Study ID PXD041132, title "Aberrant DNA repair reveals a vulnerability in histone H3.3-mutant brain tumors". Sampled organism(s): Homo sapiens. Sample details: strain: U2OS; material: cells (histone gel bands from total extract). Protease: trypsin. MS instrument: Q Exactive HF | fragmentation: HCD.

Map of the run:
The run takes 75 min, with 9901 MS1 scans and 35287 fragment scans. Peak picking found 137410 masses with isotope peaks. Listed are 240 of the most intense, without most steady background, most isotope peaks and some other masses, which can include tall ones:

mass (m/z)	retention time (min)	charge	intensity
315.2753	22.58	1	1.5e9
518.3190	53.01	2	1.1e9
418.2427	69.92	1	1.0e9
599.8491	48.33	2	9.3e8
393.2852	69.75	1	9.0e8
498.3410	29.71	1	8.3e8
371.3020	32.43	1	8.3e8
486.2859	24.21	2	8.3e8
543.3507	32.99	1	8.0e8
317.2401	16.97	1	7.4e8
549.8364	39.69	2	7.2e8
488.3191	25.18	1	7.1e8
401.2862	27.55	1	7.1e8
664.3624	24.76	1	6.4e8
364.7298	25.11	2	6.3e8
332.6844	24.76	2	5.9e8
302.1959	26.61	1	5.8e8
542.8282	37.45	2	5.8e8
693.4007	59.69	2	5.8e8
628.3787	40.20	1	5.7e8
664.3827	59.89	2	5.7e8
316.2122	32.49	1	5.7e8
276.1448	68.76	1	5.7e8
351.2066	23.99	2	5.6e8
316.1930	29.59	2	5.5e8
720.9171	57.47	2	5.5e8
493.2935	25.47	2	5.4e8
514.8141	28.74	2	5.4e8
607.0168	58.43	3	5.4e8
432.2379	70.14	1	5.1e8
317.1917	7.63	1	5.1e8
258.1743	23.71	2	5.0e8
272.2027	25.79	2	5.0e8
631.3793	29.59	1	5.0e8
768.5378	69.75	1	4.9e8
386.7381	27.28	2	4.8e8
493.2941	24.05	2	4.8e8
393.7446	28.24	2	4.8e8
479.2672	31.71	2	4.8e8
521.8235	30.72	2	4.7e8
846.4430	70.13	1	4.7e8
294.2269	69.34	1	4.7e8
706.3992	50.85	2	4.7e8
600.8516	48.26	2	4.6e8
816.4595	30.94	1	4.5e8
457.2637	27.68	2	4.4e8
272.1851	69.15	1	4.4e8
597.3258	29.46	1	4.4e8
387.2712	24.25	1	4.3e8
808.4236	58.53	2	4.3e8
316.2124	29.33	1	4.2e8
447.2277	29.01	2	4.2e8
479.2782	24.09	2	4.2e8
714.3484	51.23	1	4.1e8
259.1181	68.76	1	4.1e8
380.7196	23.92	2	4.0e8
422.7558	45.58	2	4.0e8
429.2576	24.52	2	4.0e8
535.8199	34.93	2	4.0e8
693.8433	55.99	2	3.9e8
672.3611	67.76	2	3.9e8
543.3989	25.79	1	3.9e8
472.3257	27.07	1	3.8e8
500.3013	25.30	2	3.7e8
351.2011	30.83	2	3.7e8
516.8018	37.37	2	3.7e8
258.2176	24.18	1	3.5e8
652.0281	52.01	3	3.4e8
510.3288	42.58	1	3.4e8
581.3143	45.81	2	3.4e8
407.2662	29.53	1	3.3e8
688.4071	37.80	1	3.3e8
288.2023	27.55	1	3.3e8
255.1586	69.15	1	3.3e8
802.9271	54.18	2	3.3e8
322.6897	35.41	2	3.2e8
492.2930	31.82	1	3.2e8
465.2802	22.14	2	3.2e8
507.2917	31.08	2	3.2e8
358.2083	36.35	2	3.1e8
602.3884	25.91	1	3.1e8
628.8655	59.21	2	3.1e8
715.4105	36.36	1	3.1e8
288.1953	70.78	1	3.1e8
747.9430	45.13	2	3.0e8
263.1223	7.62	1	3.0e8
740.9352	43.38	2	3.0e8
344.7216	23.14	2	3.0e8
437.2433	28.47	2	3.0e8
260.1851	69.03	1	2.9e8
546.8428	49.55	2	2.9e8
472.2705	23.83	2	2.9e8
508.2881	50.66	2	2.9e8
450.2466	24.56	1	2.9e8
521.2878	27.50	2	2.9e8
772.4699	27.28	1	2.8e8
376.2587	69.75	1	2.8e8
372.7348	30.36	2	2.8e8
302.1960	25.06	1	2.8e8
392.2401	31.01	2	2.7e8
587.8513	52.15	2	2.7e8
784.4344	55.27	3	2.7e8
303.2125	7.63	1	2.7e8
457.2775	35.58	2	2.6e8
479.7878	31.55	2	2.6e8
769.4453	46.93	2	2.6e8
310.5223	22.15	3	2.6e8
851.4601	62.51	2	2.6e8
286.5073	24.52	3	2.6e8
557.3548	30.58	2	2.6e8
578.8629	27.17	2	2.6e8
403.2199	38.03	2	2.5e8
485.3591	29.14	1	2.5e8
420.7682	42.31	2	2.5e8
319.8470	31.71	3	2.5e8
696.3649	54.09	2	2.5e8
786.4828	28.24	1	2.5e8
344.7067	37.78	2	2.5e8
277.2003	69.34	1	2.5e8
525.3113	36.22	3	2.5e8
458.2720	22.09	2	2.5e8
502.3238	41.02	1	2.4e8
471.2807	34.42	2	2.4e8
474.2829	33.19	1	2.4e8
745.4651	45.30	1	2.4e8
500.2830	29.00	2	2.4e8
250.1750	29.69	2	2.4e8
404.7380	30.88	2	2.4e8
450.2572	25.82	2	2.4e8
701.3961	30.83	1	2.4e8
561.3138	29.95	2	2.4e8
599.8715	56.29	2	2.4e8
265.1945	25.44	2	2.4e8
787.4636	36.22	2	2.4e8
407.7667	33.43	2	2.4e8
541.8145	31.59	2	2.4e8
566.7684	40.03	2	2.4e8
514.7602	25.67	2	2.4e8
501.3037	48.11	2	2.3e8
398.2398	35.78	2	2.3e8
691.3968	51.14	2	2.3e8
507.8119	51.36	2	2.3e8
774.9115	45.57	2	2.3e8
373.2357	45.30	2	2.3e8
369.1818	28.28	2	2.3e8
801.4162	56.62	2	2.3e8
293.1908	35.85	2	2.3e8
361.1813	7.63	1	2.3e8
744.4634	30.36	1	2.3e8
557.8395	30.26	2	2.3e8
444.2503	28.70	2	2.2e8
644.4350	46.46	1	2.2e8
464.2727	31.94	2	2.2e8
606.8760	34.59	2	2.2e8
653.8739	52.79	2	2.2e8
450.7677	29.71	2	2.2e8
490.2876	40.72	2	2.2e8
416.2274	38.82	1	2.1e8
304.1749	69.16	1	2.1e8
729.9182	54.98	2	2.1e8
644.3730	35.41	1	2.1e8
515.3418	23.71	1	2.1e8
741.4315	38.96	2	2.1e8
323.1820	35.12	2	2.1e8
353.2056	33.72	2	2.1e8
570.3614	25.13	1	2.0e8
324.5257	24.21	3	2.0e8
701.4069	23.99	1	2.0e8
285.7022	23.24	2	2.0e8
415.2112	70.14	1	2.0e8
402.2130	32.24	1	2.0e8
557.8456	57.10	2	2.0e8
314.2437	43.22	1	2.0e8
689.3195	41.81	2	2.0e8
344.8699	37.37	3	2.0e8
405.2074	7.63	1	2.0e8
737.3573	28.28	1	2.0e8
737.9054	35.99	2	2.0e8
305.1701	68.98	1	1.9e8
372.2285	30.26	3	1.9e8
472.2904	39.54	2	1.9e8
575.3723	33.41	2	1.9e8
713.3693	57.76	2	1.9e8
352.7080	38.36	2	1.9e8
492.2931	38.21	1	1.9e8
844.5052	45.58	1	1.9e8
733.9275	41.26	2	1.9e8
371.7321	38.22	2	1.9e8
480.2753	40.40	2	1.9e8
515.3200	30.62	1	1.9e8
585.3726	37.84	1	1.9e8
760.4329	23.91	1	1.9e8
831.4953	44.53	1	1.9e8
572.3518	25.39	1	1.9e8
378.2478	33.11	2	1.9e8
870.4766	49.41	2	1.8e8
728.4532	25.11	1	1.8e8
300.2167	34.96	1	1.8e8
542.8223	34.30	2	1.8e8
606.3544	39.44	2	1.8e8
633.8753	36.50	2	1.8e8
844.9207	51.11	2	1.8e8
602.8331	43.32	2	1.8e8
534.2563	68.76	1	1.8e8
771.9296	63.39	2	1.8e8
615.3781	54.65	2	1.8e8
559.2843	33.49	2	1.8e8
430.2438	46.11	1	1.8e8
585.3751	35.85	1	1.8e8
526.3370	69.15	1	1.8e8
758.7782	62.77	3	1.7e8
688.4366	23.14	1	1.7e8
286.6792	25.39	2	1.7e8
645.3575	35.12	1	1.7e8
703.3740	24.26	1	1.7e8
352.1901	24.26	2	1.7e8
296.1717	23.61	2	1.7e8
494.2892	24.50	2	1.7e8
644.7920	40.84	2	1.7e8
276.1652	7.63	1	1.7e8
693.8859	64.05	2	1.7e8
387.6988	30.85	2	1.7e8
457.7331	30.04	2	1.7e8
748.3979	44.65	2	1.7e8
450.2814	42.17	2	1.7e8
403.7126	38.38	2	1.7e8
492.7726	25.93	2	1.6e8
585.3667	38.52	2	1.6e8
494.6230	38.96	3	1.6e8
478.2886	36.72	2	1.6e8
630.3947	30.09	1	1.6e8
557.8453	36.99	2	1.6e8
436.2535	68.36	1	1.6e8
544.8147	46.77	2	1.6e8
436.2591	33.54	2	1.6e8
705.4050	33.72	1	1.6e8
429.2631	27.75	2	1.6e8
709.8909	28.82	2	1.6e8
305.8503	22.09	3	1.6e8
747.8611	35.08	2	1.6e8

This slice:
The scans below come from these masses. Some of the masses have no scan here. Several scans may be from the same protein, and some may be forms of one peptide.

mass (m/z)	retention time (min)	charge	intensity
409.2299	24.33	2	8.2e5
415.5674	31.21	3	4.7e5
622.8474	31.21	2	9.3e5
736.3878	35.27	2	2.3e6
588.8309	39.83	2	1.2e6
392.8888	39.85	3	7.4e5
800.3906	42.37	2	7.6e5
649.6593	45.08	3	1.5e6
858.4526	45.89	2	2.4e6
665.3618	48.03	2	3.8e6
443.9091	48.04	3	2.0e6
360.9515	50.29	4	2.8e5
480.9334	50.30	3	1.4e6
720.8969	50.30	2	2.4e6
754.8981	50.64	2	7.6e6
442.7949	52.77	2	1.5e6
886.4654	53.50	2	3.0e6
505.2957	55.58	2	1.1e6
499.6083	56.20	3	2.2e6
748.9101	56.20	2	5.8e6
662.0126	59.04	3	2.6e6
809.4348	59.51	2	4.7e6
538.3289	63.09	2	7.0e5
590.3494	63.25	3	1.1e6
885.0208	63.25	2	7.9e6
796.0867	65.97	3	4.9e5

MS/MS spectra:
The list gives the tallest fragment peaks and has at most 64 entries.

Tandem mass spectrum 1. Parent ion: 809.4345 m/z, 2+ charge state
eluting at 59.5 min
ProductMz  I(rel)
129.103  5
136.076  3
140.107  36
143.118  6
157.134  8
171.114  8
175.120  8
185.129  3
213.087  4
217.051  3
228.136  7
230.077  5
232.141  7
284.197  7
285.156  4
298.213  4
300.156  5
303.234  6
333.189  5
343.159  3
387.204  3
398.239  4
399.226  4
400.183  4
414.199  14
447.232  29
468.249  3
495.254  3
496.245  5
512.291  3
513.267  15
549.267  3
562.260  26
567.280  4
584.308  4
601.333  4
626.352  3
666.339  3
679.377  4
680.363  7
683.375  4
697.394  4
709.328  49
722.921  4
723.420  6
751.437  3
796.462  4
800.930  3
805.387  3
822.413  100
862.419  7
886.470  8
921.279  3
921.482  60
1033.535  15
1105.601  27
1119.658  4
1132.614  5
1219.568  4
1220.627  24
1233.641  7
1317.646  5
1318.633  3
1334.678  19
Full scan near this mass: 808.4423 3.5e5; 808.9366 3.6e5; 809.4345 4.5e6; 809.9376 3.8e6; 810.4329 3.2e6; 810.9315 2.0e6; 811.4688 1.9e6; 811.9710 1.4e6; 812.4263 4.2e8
Ranking:
1. LGLNDK[Propionyl]VLFDNTGR: 0.90
Protein: AP-1 complex subunit mu-1 (AP1M1, Q9BXS5)
Fragment ions: 822.41: y7; 921.48: y8; 709.33: y6; 447.23: y4; 1105.60: y9; 562.26: y5; 1220.63: y10; 1334.68: y11; 513.27: b5; 414.20: internal NDK[Propionyl]; 175.12: y1; 171.11: b2; 680.36: b6-NH3; 232.14: y2; 284.20: b3; 228.14: internal LN; 143.12: a2; 496.25: b5-NH3; 1317.65: y11-NH3; 230.08: internal ND; 300.16: internal DK[Propionyl]; 333.19: y3; 399.23: internal DK[Propionyl]V; 285.16: internal GLN; 697.39: b6; 398.24: b4; 400.18: internal GLND; 796.46: b7; 679.38: b6-H2O; 495.25: b5-H2O; 800.93: precursor-NH3 2+; 805.39: y7-NH3

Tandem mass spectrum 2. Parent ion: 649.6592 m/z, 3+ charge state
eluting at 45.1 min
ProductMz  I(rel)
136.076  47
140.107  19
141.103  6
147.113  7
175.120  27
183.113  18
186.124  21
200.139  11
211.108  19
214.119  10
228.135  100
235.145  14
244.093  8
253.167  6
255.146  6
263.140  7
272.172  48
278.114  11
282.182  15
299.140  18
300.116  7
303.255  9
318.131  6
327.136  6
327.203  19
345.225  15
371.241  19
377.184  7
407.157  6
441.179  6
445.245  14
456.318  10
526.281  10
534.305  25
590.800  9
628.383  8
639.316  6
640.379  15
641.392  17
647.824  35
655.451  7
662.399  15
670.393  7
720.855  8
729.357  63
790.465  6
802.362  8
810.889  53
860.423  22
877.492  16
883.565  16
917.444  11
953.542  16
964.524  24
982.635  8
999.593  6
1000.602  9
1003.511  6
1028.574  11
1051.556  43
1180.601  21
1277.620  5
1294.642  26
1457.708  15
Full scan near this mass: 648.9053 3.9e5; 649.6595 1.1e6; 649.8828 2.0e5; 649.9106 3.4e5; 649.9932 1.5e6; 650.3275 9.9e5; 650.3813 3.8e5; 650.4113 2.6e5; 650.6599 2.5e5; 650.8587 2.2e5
Ranking:
1. INVYYNESSSQKYVPR: 0.99
Protein: Tubulin beta-6 chain (TUBB6, Q9BUF5)
Fragment ions: 228.14: b2; 729.36: y12 2+; 810.89: y13 2+; 272.17: y2; 136.08: Imm-Y; 1051.56: y9; 647.82: y11 2+; 175.12: y1; 1294.64: y11; 534.31: y4; 964.52: y8; 860.42: y14 2+; 1180.60: y10; 186.12: y3 2+; 371.24: y3; 327.20: b3; 211.11: b2-NH3; 299.14: internal YY-CO; 877.49: y7; 1457.71: y12; 662.40: y5; 235.15: internal VY-CO; 278.11: internal YN; 200.14: a2; 917.44: y15 2+; 526.28: y9 2+; 214.12: internal NV; 590.80: y10 2+; 244.09: internal NE; 263.14: internal VY; 377.18: internal NVY; 790.47: y6; 327.14: internal YY; 407.16: internal YNE; 639.32: y11-NH3 2+; 441.18: internal YYN; 255.15: y2-NH3; 1277.62: y11-NH3
Probable second peptide in the scan: LRTASVPLDAVR, charge 2, m/z 649.38; its peaks: 345.23: y3; 628.38: b6; 670.39: y6; 953.54: b9; 1028.57: y10

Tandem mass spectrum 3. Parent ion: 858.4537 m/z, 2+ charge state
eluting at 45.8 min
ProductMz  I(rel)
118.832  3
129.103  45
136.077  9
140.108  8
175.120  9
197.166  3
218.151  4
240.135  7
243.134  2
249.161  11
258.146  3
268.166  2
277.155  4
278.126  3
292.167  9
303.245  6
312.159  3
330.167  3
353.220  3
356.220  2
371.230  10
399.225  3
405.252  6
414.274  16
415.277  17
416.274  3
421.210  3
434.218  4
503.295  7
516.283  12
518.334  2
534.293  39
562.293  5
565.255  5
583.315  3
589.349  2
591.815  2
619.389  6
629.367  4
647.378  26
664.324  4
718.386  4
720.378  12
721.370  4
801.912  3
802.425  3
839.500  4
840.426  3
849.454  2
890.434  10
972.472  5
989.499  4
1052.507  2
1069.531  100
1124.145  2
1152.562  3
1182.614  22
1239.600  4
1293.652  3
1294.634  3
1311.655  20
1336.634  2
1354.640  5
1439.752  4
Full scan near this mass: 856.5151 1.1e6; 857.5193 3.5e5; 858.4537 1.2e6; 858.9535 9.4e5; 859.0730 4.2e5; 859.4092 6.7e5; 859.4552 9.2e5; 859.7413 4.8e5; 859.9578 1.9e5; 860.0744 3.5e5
Ranking:
1. LYKELPDPQESIQR: 0.99
Protein: Serotransferrin (TF, Q29443, Bos taurus), a common contaminant
Fragment ions: 1069.53: y9; 534.29: b4; 647.38: b5; 1182.61: y10; 1311.66: y11; 720.38: y12 2+; 516.28: b4-H2O; 249.16: a2; 371.23: internal KEL; 136.08: Imm-Y; 175.12: y1; 292.17: internal YK; 240.14: internal KE-H2O; 503.30: y4; 405.25: b3; 972.47: y8; 277.16: b2; 629.37: b5-H2O; 1439.75: y12; 421.21: internal YKE; 1293.65: y11-H2O; 330.17: internal ESI; 353.22: internal KEL-H2O; 801.91: y13 2+; 840.43: y7-NH3; 258.15: internal KE; 1294.63: y11-NH3; 1052.51: y9-NH3; 243.13: internal EL; 849.45: precursor-H2O 2+; 591.82: y10 2+

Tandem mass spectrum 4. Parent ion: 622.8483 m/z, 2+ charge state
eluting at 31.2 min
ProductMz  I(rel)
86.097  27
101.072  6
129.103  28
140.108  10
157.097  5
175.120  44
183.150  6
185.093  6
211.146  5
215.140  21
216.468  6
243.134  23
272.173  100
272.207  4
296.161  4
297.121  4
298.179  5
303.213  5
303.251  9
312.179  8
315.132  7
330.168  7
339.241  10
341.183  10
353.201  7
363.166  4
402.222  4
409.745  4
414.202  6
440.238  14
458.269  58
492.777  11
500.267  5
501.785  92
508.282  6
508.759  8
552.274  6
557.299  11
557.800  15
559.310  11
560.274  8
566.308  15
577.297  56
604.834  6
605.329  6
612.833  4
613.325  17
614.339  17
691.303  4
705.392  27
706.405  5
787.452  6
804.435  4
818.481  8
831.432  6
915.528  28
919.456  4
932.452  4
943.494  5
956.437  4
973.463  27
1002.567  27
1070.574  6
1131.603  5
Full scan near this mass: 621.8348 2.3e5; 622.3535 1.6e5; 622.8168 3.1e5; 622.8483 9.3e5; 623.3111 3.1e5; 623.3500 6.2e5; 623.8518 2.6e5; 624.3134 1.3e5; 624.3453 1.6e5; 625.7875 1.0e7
Ranking:
1. IESPLKHQHR: 0.99
Protein: mRNA export factor RAE1 (RAE1, P78406)
Fragment ions: 501.79: y8 2+; 458.27: y7 2+; 577.30: y4; 175.12: y1; 915.53: y7; 1002.57: y8; 705.39: y5; 86.10: Imm-L/I; 243.13: b2; 215.14: a2; 614.34: precursor-NH3 2+; 566.31: y9 2+; 557.80: y9-NH3 2+; 440.24: y3; 492.78: y8-H2O 2+; 557.30: y9-H2O 2+; 339.24: internal PLK; 818.48: y6; 560.27: y4-NH3; 312.18: y2; 330.17: b3; 353.20: y5 2+; 1070.57: b9; 101.07: Imm-Q; 787.45: b7-H2O; 185.09: internal SP; 183.15: internal PL-CO; 1131.60: y9; 157.10: internal SP-CO; 298.18: internal SPL; 211.15: internal PL; 409.75: y6 2+

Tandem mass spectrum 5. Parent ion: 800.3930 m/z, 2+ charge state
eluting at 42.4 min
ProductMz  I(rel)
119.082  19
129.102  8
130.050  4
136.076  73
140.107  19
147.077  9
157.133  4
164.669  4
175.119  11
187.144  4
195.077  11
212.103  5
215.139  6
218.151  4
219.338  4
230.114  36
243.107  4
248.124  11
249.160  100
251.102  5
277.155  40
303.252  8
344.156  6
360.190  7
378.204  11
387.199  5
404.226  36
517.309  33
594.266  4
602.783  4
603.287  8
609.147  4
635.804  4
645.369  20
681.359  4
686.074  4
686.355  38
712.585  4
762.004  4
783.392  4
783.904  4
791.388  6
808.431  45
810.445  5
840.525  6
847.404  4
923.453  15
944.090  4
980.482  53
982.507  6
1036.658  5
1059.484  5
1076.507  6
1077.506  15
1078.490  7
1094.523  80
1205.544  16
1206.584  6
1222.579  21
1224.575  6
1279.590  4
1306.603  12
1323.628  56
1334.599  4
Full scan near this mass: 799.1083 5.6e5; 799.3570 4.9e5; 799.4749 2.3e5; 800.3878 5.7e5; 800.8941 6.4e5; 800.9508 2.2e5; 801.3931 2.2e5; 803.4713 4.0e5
Ranking:
1. YITQNGDYQLRTQ: 0.99
Protein: AP-1 complex subunit mu-1 (AP1M1, Q9BXS5)
Fragment ions: 249.16: a2; 1094.52: y9; 136.08: Imm-Y; 1323.63: y11; 980.48: y8; 808.43: y6; 277.16: b2; 404.23: y3; 230.11: y2-H2O; 517.31: y4; 1222.58: y10; 645.37: y5; 1205.54: y10-NH3; 923.45: y7; 1077.51: y9-NH3; 1306.60: y11-NH3; 378.20: b3; 248.12: y2; 147.08: y1; 360.19: b3-H2O; 1076.51: y9-H2O; 344.16: internal TQN; 215.14: internal IT; 791.39: precursor-H2O 2+; 387.20: y3-NH3; 602.78: y10-H2O 2+; 243.11: internal QN; 130.05: y1-NH3; 187.14: internal IT-CO

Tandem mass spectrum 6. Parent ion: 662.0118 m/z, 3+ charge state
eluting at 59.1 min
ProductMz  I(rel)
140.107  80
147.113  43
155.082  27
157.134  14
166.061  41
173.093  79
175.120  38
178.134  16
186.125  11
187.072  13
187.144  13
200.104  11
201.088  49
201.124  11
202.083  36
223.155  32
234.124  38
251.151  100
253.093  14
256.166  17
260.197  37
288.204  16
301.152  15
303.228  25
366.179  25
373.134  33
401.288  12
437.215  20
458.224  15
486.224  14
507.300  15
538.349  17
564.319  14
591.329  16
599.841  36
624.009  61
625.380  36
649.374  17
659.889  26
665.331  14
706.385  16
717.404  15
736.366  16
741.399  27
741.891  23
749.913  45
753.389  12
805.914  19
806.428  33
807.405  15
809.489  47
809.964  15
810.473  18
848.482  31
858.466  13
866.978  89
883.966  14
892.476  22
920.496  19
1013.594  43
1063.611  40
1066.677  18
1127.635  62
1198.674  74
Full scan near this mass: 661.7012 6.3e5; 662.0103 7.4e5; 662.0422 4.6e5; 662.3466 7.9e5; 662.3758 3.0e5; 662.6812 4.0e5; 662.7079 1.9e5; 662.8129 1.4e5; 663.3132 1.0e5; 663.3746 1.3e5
Ranking:
1. AEGDISNVANGFK[Propionyl]SHLIR: 0.90
Protein: Ataxin-10 (ATXN10, Q9UBB4)
Fragment ions: 173.09: a2; 1198.67: y10; 1127.64: y9; 201.09: b2; 749.91: y13 2+; 1013.59: y8; 175.12: y1; 625.38: y5; 599.84: y10 2+; 373.13: b4; 741.40: y13-NH3 2+; 892.48: y16 2+; 538.35: y4; 649.37: y11 2+; 591.33: y10-NH3 2+; 288.20: y2; 458.22: a5; 507.30: y8 2+; 301.15: internal SNV; 883.97: y16-NH3 2+; 486.22: b5; 564.32: y9 2+; 401.29: y3

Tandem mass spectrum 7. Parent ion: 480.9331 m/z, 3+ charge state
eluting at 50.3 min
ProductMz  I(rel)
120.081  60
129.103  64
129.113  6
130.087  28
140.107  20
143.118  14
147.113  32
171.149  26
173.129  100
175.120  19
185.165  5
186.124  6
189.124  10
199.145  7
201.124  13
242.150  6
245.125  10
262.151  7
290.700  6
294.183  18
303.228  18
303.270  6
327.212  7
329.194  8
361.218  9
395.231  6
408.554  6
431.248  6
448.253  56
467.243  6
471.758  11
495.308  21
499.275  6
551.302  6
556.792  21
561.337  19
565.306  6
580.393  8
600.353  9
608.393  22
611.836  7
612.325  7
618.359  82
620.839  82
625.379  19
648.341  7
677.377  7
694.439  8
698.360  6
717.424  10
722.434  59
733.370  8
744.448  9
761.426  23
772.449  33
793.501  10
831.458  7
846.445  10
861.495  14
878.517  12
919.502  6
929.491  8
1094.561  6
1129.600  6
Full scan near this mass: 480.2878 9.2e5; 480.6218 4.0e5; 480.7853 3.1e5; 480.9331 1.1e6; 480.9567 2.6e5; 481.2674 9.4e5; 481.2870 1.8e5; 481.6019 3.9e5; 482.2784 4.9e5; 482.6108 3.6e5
Ranking:
1. SLKDRGFELTFK: 0.99
Protein: Dolichyl-diphosphooligosaccharide--protein glycosyltransferase 48 kDa subunit (DDOST, P39656)
Fragment ions: 173.13: a2; 620.84: y10 2+; 129.10: y1-H2O; 120.08: Imm-F; 147.11: y1; 130.09: y1-NH3; 556.79: y9 2+; 294.18: y2; 201.12: b2; 600.35: b5; 612.33: y10-NH3 2+; 677.38: y11 2+; 611.84: y10-H2O 2+; 1094.56: y9-H2O; 395.23: y3; 129.11: Imm-R; 1129.60: b10-H2O; 467.24: b8 2+; 565.31: b10-H2O 2+; 499.28: y8 2+

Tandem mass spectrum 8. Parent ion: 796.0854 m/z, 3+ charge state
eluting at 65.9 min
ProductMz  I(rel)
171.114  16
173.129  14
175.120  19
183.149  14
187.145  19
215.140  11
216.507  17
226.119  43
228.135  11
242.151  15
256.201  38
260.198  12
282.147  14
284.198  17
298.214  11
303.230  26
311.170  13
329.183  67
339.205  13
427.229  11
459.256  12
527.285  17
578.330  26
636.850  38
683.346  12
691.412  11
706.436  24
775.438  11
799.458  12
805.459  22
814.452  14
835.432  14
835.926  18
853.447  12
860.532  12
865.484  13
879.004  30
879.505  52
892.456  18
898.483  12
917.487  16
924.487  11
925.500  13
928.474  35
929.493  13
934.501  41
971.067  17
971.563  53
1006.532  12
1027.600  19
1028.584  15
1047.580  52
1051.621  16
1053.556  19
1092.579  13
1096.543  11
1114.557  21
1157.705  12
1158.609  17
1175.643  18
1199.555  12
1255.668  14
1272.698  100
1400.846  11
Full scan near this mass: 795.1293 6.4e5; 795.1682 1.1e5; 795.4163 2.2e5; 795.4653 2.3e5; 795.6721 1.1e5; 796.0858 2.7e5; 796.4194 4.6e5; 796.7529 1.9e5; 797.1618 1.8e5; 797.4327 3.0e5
Ranking:
1. K[Propionyl]VNESSLNWPQLENIGNFIK: 0.70
2. [Propionyl]-KVNESSLNWPQLENIGNFIK: 0.15
Localization is not certain.
Protein: Calponin-3 (CNN3, Q15417)
Fragment ions, taking the likeliest candidate: 1272.70: y11; 1047.58: y9; 934.50: y8; 636.85: y11 2+; 256.20: a2; 928.47: b8; 578.33: y5; 805.46: y7; 1114.56: b9; 1175.64: y10; 527.29: b4; 1158.61: y10-NH3; 284.20: b2; 1255.67: y11-NH3; 339.21: internal PQL; 260.20: y2; 691.41: y6; 1096.54: b9-H2O

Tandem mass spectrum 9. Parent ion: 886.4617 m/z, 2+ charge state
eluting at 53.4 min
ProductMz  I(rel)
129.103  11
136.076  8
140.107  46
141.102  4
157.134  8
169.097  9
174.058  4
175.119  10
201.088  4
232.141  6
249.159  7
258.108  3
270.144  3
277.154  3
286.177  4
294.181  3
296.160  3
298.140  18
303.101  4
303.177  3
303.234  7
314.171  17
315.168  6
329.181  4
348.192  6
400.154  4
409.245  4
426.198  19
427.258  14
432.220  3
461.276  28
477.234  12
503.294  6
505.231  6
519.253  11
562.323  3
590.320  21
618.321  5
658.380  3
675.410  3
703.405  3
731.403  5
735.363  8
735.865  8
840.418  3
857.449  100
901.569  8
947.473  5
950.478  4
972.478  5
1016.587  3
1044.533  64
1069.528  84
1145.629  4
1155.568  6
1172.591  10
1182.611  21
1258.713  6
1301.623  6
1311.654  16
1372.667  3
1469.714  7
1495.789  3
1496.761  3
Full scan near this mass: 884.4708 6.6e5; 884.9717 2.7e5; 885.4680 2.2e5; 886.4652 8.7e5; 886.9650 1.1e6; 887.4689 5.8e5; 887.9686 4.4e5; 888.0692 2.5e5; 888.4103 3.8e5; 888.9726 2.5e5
Compared with scan 3, the neutral mass is about 56.02 Da heavier. Recurring here: scan 3's b2, y1, y4, y8, y9, y10 and y11. Shifted by that mass: scan 3's b3 to 461.28, b4 to 590.32, b5 to 703.41, y12 to 1495.79.
Ranking:
1. LYK[Propionyl]ELPDPQESIQR: 0.90
Protein: Serotransferrin (TF, Q29443, Bos taurus), a common contaminant
Fragment ions: 857.45: y7; 1069.53: y9; 461.28: b3; 1182.61: y10; 590.32: b4; 314.17: internal K[Propionyl]E; 1311.65: y11; 427.26: internal K[Propionyl]EL; 477.23: internal YK[Propionyl]E; 175.12: y1; 136.08: Imm-Y; 249.16: a2; 503.29: y4; 348.19: internal YK[Propionyl]; 972.48: y8; 329.18: internal SIQ; 286.18: internal K[Propionyl]E-CO; 409.25: internal K[Propionyl]EL-H2O; 703.41: b5; 562.32: a4; 296.16: internal K[Propionyl]E-H2O; 675.41: a5; 840.42: y7-NH3; 1495.79: y12; 277.15: b2; 258.11: internal QE; 303.18: y2

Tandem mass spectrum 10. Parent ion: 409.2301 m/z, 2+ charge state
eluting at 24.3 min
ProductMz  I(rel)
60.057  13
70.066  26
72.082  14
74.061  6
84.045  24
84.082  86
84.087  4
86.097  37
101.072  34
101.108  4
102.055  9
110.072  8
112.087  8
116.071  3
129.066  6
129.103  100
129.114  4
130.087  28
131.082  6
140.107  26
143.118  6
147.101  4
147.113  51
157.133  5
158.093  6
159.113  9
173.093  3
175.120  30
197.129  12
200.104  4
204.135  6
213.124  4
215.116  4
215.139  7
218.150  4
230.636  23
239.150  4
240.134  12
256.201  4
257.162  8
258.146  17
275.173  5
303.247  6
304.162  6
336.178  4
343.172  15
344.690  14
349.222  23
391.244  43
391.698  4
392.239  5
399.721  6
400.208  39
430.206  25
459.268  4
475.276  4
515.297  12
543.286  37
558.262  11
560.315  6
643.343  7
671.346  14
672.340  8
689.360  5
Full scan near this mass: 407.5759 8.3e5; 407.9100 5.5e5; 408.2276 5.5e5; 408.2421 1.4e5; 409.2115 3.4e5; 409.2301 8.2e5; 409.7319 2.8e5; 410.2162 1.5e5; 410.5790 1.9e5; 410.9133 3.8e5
Ranking:
1. KEERAGK: 0.70
2. another sequence or form: 0.30
Protein: Isoform 6 of X-linked retinitis pigmentosa GTPase regulator (RPGR, Q92834-6), if the peptide is right
Fragment ions: 129.10: y1-H2O; 84.08: Imm-K-NH3; 147.11: y1; 543.29: b4; 130.09: y1-NH3; 84.05: Imm-E-H2O; 258.15: b2; 671.35: b6; 515.30: a4; 240.13: b2-H2O; 102.06: Imm-E; 112.09: Imm-R-NH3; 257.16: y3-H2O; 672.34: y6-NH3; 204.14: y2; 560.32: y5; 689.36: y6; 275.17: y3; 101.11: a1; 129.11: Imm-R; 336.18: b6 2+

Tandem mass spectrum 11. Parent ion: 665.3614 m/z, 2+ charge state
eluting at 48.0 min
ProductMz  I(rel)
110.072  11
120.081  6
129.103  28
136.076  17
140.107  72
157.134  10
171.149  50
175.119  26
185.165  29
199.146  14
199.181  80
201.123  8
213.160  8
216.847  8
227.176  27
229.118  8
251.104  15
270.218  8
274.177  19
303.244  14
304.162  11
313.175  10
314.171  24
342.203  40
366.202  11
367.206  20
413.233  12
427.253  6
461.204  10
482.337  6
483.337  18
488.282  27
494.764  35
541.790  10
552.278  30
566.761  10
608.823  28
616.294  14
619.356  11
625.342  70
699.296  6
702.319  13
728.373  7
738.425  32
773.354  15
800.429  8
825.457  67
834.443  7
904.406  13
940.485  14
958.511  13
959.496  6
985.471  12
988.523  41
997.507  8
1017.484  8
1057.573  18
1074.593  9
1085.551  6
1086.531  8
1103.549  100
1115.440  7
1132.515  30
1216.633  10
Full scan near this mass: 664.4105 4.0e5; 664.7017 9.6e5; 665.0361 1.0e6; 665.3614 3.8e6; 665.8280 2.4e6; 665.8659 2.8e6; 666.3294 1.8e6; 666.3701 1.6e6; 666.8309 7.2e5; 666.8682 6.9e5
Ranking:
1. LLDYSLHK[Propionyl]ER: 0.90
Protein: Protein canopy homolog 3 (CNPY3, Q9BT09)
Fragment ions: 1103.55: y8; 199.18: a2; 625.34: y4; 825.46: y6; 988.52: y7; 342.20: b3; 494.76: y7 2+; 738.43: y5; 552.28: y8 2+; 608.82: y9 2+; 227.18: b2; 488.28: y3; 175.12: y1; 314.17: internal K[Propionyl]E; 136.08: Imm-Y; 251.10: internal YS; 413.23: y6 2+; 110.07: Imm-H; 304.16: y2; 1216.63: y9; 229.12: internal LD; 201.12: internal SL; 1086.53: y8-NH3

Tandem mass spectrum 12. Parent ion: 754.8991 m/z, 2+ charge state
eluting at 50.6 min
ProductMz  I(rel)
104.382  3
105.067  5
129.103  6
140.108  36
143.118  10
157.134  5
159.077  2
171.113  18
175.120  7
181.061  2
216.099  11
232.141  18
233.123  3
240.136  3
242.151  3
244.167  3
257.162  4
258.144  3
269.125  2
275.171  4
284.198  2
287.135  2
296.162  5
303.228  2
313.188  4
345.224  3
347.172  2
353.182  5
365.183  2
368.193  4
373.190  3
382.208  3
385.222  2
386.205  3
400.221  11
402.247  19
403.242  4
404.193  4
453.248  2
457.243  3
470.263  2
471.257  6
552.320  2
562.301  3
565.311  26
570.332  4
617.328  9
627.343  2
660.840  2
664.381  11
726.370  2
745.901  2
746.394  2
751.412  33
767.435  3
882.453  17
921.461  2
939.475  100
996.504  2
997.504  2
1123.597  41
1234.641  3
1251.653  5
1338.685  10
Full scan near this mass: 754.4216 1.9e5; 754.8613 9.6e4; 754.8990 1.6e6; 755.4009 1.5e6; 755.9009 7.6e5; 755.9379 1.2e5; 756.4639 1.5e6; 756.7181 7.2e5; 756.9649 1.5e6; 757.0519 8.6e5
Ranking:
1. VASQK[Propionyl]GMSVYGLGR: 0.90
Protein: Calponin-3 (CNN3, Q15417)
Fragment ions: 939.48: y9; 1123.60: y10; 751.41: y7; 565.31: y5; 402.25: y4; 232.14: y2; 171.11: b2; 882.45: y8; 400.22: internal SQK[Propionyl]; 664.38: y6; 216.10: internal SQ; 143.12: a2; 1338.69: y12; 617.33: y11-H2O 2+; 175.12: y1; 471.26: internal ASQK[Propionyl]; 1251.65: y11; 313.19: internal QK[Propionyl]; 570.33: b5; 368.19: b4-H2O; 562.30: y10 2+; 382.21: internal SQK[Propionyl]-H2O; 258.14: b3; 345.22: y3; 386.21: b4; 240.14: b3-H2O; 242.15: internal K[Propionyl]G; 373.19: internal K[Propionyl]GM; 457.24: internal SQK[Propionyl]G; 746.39: precursor-NH3 2+; 921.46: y9-H2O; 745.90: precursor-H2O 2+; 660.84: y12-H2O 2+; 385.22: y4-NH3; 269.13: internal ASQ-H2O; 627.34: b6; 552.32: b5-H2O; 159.08: internal AS; 287.14: internal ASQ

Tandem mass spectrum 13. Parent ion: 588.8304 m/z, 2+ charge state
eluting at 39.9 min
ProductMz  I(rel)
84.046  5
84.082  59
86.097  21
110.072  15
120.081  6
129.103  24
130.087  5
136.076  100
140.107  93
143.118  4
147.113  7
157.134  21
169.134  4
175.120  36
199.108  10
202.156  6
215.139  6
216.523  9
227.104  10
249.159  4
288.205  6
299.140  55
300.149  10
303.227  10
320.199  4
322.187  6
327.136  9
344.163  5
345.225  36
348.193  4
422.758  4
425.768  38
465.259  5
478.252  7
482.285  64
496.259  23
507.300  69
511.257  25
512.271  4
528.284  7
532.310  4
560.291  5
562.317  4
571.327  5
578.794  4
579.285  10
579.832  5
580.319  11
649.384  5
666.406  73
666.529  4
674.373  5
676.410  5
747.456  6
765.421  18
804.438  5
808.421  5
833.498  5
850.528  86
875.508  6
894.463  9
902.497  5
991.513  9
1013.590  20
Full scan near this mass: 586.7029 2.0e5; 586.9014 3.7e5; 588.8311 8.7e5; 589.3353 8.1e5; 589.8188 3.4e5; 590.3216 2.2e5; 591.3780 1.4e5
Ranking:
1. YYK[Propionyl]K[Propionyl]HGIR: 0.90
Protein: Aconitate hydratase, mitochondrial (ACO2, Q99798)
Fragment ions: 136.08: Imm-Y; 850.53: y6; 666.41: y5; 507.30: y7 2+; 482.29: y4; 299.14: a2; 425.77: y6 2+; 345.23: y3; 175.12: y1; 511.26: b3; 86.10: Imm-L/I; 1013.59: y7; 110.07: Imm-H; 580.32: precursor-NH3 2+; 327.14: b2; 322.19: internal K[Propionyl]H; 288.21: y2; 579.83: precursor-H2O 2+; 833.50: y6-NH3; 465.26: y4-NH3; 649.38: y5-NH3; 348.19: b4 2+; 532.31: internal YK[Propionyl]K[Propionyl]

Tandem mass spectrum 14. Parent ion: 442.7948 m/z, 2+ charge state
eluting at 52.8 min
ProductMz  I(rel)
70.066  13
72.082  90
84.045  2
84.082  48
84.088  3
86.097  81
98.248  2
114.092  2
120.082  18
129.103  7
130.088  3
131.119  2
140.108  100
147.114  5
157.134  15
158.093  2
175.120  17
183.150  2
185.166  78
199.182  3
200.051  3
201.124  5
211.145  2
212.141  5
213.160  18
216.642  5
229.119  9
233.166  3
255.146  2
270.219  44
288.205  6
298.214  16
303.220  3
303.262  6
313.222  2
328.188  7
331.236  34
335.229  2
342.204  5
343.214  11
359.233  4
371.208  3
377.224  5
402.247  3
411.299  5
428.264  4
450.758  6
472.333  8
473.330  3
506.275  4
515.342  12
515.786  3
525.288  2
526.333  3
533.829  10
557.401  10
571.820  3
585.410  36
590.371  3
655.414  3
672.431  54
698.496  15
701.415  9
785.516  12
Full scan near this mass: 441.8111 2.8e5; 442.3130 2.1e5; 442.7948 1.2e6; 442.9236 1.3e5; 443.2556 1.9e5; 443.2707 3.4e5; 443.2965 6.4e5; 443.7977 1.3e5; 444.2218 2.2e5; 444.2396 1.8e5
Ranking:
1. VLDILK[Propionyl]K: 0.90
Protein: Ataxin-10 (ATXN10, Q9UBB4)
Fragment ions: 72.08: Imm-V; 86.10: Imm-L/I; 185.17: a2; 672.43: y5; 84.08: Imm-K-NH3; 270.22: internal LK[Propionyl]-CO; 331.24: y2; 213.16: b2; 298.21: internal LK[Propionyl]; 785.52: y6; 557.40: y4; 229.12: internal LD; 328.19: b3; 129.10: y1-H2O; 411.30: internal ILK[Propionyl]; 201.12: internal LD-CO; 342.20: internal LDI; 147.11: y1; 130.09: y1-NH3; 313.22: y2-H2O

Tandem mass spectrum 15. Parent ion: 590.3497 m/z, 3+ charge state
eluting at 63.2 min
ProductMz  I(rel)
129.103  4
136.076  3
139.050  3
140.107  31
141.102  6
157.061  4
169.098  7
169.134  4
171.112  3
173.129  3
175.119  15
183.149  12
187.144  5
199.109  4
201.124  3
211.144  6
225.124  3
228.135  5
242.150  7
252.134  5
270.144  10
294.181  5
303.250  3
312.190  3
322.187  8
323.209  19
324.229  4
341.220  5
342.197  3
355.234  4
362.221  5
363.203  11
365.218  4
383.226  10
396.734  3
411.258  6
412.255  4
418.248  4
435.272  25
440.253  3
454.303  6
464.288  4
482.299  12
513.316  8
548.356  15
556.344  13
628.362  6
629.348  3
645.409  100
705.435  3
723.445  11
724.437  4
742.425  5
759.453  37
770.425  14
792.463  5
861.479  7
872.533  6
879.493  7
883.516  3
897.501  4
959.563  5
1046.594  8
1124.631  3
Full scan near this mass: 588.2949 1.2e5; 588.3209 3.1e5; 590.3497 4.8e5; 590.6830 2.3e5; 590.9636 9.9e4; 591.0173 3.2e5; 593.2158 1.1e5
Ranking:
1. APTIVGK[Propionyl]SSLNPILFR: 0.90
Protein: Dolichyl-diphosphooligosaccharide--protein glycosyltransferase 48 kDa subunit (DDOST, P39656)
Fragment ions: 645.41: y5; 759.45: y6; 435.27: y3; 323.21: y5 2+; 548.36: y4; 175.12: y1; 482.30: b5; 183.15: internal PI-CO; 723.45: b7; 270.14: b3; 383.23: b4; 322.19: y2; 1046.59: y9; 879.49: b9-H2O; 242.15: a3; 169.10: b2; 872.53: y7; 411.26: internal PTIV; 454.30: a5; 141.10: a2; 211.14: internal PI; 252.13: b3-H2O; 742.43: y6-NH3; 362.22: b7 2+; 294.18: internal PTI-H2O; 341.22: internal VGK[Propionyl]; 228.14: internal LN; 792.46: b8-H2O; 959.56: y8; 897.50: b9; 365.22: b4-H2O; 724.44: b14 2+; 199.11: internal PT; 324.23: internal PIL; 355.23: a4; 464.29: b5-H2O; 418.25: y3-NH3; 173.13: internal SL-CO; 396.73: b8-H2O 2+; 440.25: b9-H2O 2+; 201.12: internal SL; 312.19: internal PTI; 705.44: b7-H2O; 1124.63: b11; 171.11: internal PT-CO

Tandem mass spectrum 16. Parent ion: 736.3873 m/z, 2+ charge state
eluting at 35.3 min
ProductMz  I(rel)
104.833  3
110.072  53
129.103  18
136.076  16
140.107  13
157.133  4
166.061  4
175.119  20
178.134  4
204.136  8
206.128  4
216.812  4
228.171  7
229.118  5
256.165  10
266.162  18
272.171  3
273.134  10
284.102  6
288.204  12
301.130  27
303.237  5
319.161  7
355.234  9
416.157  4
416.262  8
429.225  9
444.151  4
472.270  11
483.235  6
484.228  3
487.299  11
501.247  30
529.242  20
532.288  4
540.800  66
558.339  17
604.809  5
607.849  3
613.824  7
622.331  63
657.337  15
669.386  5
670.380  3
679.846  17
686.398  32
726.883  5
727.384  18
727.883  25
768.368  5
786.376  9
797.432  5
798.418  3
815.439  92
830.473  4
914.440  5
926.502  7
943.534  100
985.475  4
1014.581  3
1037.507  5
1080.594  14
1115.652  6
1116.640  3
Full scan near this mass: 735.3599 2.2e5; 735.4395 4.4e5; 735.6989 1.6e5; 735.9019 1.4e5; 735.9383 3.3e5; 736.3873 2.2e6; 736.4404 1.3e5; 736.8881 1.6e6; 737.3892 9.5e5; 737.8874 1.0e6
Ranking:
1. LDYHKEQAAQLR: 0.99
Protein: Replication factor C subunit 3 (RFC3, P40938)
Fragment ions: 943.53: y8; 815.44: y7; 540.80: y9 2+; 622.33: y10 2+; 110.07: Imm-H; 686.40: y6; 501.25: a4; 301.13: internal YH; 727.88: precursor-H2O 2+ iso1; 175.12: y1; 529.24: b4; 727.38: precursor-H2O 2+; 266.16: internal HK; 679.85: y11 2+; 558.34: y5; 136.08: Imm-Y; 657.34: b5; 1080.59: y9; 288.20: y2; 472.27: y8 2+; 487.30: y4; 273.13: internal YH-CO; 429.23: internal YHK; 786.38: b6; 416.26: y3; 613.82: y10-NH3 2+; 926.50: y8-NH3; 797.43: y7-H2O; 229.12: b2; 768.37: b6-H2O; 914.44: b7; 532.29: y9-NH3 2+; 416.16: internal DYH; 985.48: b8; 798.42: y7-NH3

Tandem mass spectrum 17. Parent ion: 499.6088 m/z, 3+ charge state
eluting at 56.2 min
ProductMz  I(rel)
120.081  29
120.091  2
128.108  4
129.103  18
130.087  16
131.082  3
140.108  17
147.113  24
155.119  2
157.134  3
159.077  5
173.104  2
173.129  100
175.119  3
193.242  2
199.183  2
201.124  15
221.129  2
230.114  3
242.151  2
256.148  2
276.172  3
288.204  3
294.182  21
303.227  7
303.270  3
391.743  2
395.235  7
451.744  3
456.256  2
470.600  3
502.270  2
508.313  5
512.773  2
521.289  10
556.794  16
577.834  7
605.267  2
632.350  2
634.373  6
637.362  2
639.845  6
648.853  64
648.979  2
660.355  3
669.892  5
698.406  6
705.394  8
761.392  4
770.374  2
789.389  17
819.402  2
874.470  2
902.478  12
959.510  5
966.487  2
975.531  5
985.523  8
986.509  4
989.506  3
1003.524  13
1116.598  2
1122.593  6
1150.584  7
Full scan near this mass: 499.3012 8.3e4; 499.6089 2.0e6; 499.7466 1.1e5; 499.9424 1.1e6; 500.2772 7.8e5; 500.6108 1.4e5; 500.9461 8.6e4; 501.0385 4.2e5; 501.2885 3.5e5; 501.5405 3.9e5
Against scan 7, this peptide measures about 56.03 Da heavier. Recurring here: scan 7's b2, y1, y2, y3 and y9 2+. Moved by the same mass, divided by the ion's charge: scan 7's y10 2+ to 648.85, y11 2+ to 705.39.
Ranking:
1. SLK[Propionyl]DRGFELTFK: 0.90
Protein: Dolichyl-diphosphooligosaccharide--protein glycosyltransferase 48 kDa subunit (DDOST, P39656)
Fragment ions: 173.13: a2; 648.85: y10 2+; 120.08: Imm-F; 147.11: y1; 294.18: y2; 129.10: y1-H2O; 556.79: y9 2+; 130.09: y1-NH3; 201.12: b2; 705.39: y11 2+; 395.24: y3; 639.85: y10-H2O 2+; 508.31: y4; 276.17: y2-H2O; 989.51: b8; 470.60: y11 3+; 637.36: y5; 456.26: internal K[Propionyl]DR

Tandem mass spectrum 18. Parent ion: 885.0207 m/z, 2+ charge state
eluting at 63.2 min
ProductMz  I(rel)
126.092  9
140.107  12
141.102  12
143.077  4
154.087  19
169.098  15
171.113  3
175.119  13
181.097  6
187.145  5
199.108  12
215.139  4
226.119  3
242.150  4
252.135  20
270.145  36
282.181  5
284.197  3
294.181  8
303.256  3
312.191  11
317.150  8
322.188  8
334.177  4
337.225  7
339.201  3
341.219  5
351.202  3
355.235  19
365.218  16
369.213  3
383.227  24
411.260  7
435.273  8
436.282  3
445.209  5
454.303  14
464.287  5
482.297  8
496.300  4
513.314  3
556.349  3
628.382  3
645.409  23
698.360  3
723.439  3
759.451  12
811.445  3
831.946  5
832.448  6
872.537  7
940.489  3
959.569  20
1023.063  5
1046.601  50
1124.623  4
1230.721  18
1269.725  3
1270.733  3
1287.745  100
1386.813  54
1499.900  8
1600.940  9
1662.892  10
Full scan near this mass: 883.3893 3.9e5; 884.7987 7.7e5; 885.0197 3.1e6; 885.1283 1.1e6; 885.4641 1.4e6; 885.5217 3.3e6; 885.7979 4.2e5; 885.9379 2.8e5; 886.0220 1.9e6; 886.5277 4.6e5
Same neutral mass as scan 15, at another charge and at about the same time. Shared peaks include scan 15's y1, y2, y3, y5, y6, y7, y8 and y9.
Ranking:
1. APTIVGK[Propionyl]SSLNPILFR: 0.90
Protein: Dolichyl-diphosphooligosaccharide--protein glycosyltransferase 48 kDa subunit (DDOST, P39656)
Fragment ions: 1287.75: y11; 1386.81: y12; 1046.60: y9; 270.15: b3; 383.23: b4; 645.41: y5; 252.14: b3-H2O; 959.57: y8; 355.24: a4; 1230.72: y10; 365.22: b4-H2O; 169.10: b2; 454.30: a5; 175.12: y1; 199.11: internal PT; 141.10: a2; 759.45: y6; 312.19: internal PTI; 1600.94: y14; 322.19: y2; 482.30: b5; 294.18: internal PTI-H2O; 435.27: y3; 1499.90: y13; 411.26: internal PTIV; 872.54: y7; 181.10: internal PT-H2O; 187.15: internal TI-CO; 464.29: b5-H2O; 341.22: internal VGK[Propionyl]; 1124.62: b11; 215.14: internal TI; 242.15: a3; 171.11: internal PT-CO; 1270.73: y11-H2O iso1; 628.38: y5-NH3; 1269.73: y11-H2O; 723.44: b7

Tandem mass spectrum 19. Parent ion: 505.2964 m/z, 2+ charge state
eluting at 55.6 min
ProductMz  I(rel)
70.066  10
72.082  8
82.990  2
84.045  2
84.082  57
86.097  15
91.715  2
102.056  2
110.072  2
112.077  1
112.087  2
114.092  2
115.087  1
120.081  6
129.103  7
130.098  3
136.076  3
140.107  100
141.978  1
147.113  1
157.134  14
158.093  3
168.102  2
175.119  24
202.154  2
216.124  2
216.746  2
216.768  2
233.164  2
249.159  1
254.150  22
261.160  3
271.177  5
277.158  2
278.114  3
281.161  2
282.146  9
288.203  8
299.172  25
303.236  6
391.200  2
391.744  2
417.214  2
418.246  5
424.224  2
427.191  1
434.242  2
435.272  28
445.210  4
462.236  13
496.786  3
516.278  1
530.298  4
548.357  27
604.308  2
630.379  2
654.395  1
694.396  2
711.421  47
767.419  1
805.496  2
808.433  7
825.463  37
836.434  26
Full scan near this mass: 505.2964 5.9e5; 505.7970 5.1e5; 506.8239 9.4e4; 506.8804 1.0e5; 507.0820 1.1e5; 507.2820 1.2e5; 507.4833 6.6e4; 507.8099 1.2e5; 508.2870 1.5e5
Ranking:
1. K[Propionyl]NYIFLR: 0.70
2. [Propionyl]-KNYIFLR: 0.20
Localization is not certain.
Protein: mRNA export factor RAE1 (RAE1, P78406)
Fragment ions, taking the likeliest candidate: 711.42: y5; 825.46: y6; 435.27: y3; 548.36: y4; 299.17: b2; 175.12: y1; 86.10: Imm-L/I; 157.13: a1; 462.24: b3; 282.15: b2-NH3; 288.20: y2; 808.43: y6-NH3; 120.08: Imm-F; 271.18: a2; 445.21: b3-NH3; 496.79: precursor-NH3 2+; 136.08: Imm-Y; 158.09: y1-NH3; 261.16: internal IF; 278.11: internal NY; 233.16: internal IF-CO; 281.16: b2-H2O; 434.24: a3; 391.20: internal NYI; 424.22: internal YIF; 112.09: Imm-R-NH3; 694.40: y5-NH3

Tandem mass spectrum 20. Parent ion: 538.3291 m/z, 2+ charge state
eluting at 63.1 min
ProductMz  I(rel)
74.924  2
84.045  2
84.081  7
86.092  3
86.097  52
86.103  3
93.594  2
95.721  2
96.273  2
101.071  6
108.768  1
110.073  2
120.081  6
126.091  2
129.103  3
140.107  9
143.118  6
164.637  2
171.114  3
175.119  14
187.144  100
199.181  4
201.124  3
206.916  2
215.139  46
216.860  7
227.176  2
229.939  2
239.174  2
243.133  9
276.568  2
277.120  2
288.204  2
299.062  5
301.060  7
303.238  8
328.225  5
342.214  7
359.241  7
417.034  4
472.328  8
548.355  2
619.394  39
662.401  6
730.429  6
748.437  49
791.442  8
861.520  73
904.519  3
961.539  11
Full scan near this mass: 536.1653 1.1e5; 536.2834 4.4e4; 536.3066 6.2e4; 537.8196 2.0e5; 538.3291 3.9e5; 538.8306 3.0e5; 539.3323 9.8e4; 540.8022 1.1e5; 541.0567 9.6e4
Ranking:
1. TLLEFLK[Propionyl]R: 0.90
Protein: Translation initiation factor eIF2B subunit alpha (EIF2B1, Q14232)
Fragment ions: 187.14: a2; 861.52: y6; 86.10: Imm-L/I; 748.44: y5; 215.14: b2; 619.39: y4; 175.12: y1; 243.13: internal LE; 472.33: y3; 359.24: y2; 342.21: y2-NH3; 120.08: Imm-F; 730.43: y5-H2O; 328.23: b3; 199.18: internal LL-CO; 227.18: internal LL; 84.05: Imm-E-H2O; 277.12: internal EF

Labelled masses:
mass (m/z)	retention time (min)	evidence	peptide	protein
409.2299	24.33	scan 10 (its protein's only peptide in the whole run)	KEERAGK (uncertain)	RPGR, if the peptide is right (rests on one peptide)
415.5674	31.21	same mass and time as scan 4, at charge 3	IESPLKHQHR	RAE1
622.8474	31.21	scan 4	IESPLKHQHR	RAE1
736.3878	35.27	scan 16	LDYHKEQAAQLR	RFC3
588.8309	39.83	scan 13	YYK[Propionyl]K[Propionyl]HGIR	ACO2
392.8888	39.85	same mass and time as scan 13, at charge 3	YYK[Propionyl]K[Propionyl]HGIR	ACO2
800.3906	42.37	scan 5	YITQNGDYQLRTQ	AP1M1
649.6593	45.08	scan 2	INVYYNESSSQKYVPR	TUBB6
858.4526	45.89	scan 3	LYKELPDPQESIQR	TF of Bos taurus, a contaminant
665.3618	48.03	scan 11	LLDYSLHK[Propionyl]ER	CNPY3
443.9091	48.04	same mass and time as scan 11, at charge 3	LLDYSLHK[Propionyl]ER	CNPY3
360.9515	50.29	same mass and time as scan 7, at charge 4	SLKDRGFELTFK	DDOST
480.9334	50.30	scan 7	SLKDRGFELTFK	DDOST
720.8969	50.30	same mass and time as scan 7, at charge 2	SLKDRGFELTFK	DDOST
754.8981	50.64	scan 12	VASQK[Propionyl]GMSVYGLGR	CNN3
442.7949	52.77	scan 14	VLDILK[Propionyl]K	ATXN10
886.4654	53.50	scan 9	LYK[Propionyl]ELPDPQESIQR	TF of Bos taurus, a contaminant
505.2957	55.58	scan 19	K[Propionyl]NYIFLR (site uncertain)	RAE1
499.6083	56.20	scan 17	SLK[Propionyl]DRGFELTFK	DDOST
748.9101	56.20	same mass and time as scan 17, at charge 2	SLK[Propionyl]DRGFELTFK	DDOST
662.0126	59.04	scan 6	AEGDISNVANGFK[Propionyl]SHLIR	ATXN10
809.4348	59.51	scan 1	LGLNDK[Propionyl]VLFDNTGR	AP1M1
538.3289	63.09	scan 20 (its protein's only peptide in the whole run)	TLLEFLK[Propionyl]R	EIF2B1 (rests on one peptide)
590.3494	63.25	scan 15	APTIVGK[Propionyl]SSLNPILFR	DDOST
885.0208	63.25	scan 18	APTIVGK[Propionyl]SSLNPILFR	DDOST
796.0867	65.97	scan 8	K[Propionyl]VNESSLNWPQLENIGNFIK (site uncertain)	CNN3

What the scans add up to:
- Scans 1 and 5: 2 peptides of AP-1 complex subunit mu-1 (AP1M1, Q9BXS5). These scans cover residues 212-225 and 411-423 of its 423 residues.
- Scans 4 and 19: 2 peptides of mRNA export factor RAE1 (RAE1, P78406). These scans cover residues 207-216 and 350-356 of its 368 residues.
- Scans 6 and 14: 2 peptides of Ataxin-10 (ATXN10, Q9UBB4). These scans cover residues 50-56 and 359-376 of its 475 residues.
- Scans 7, 15, 17 and 18: 2 peptides of Dolichyl-diphosphooligosaccharide--protein glycosyltransferase 48 kDa subunit (DDOST, P39656). These scans cover residues 66-77 and 183-198 of its 456 residues.
- Scans 8 and 12: 2 peptides of Calponin-3 (CNN3, Q15417). These scans cover residues 72-91 and 252-265 of its 329 residues.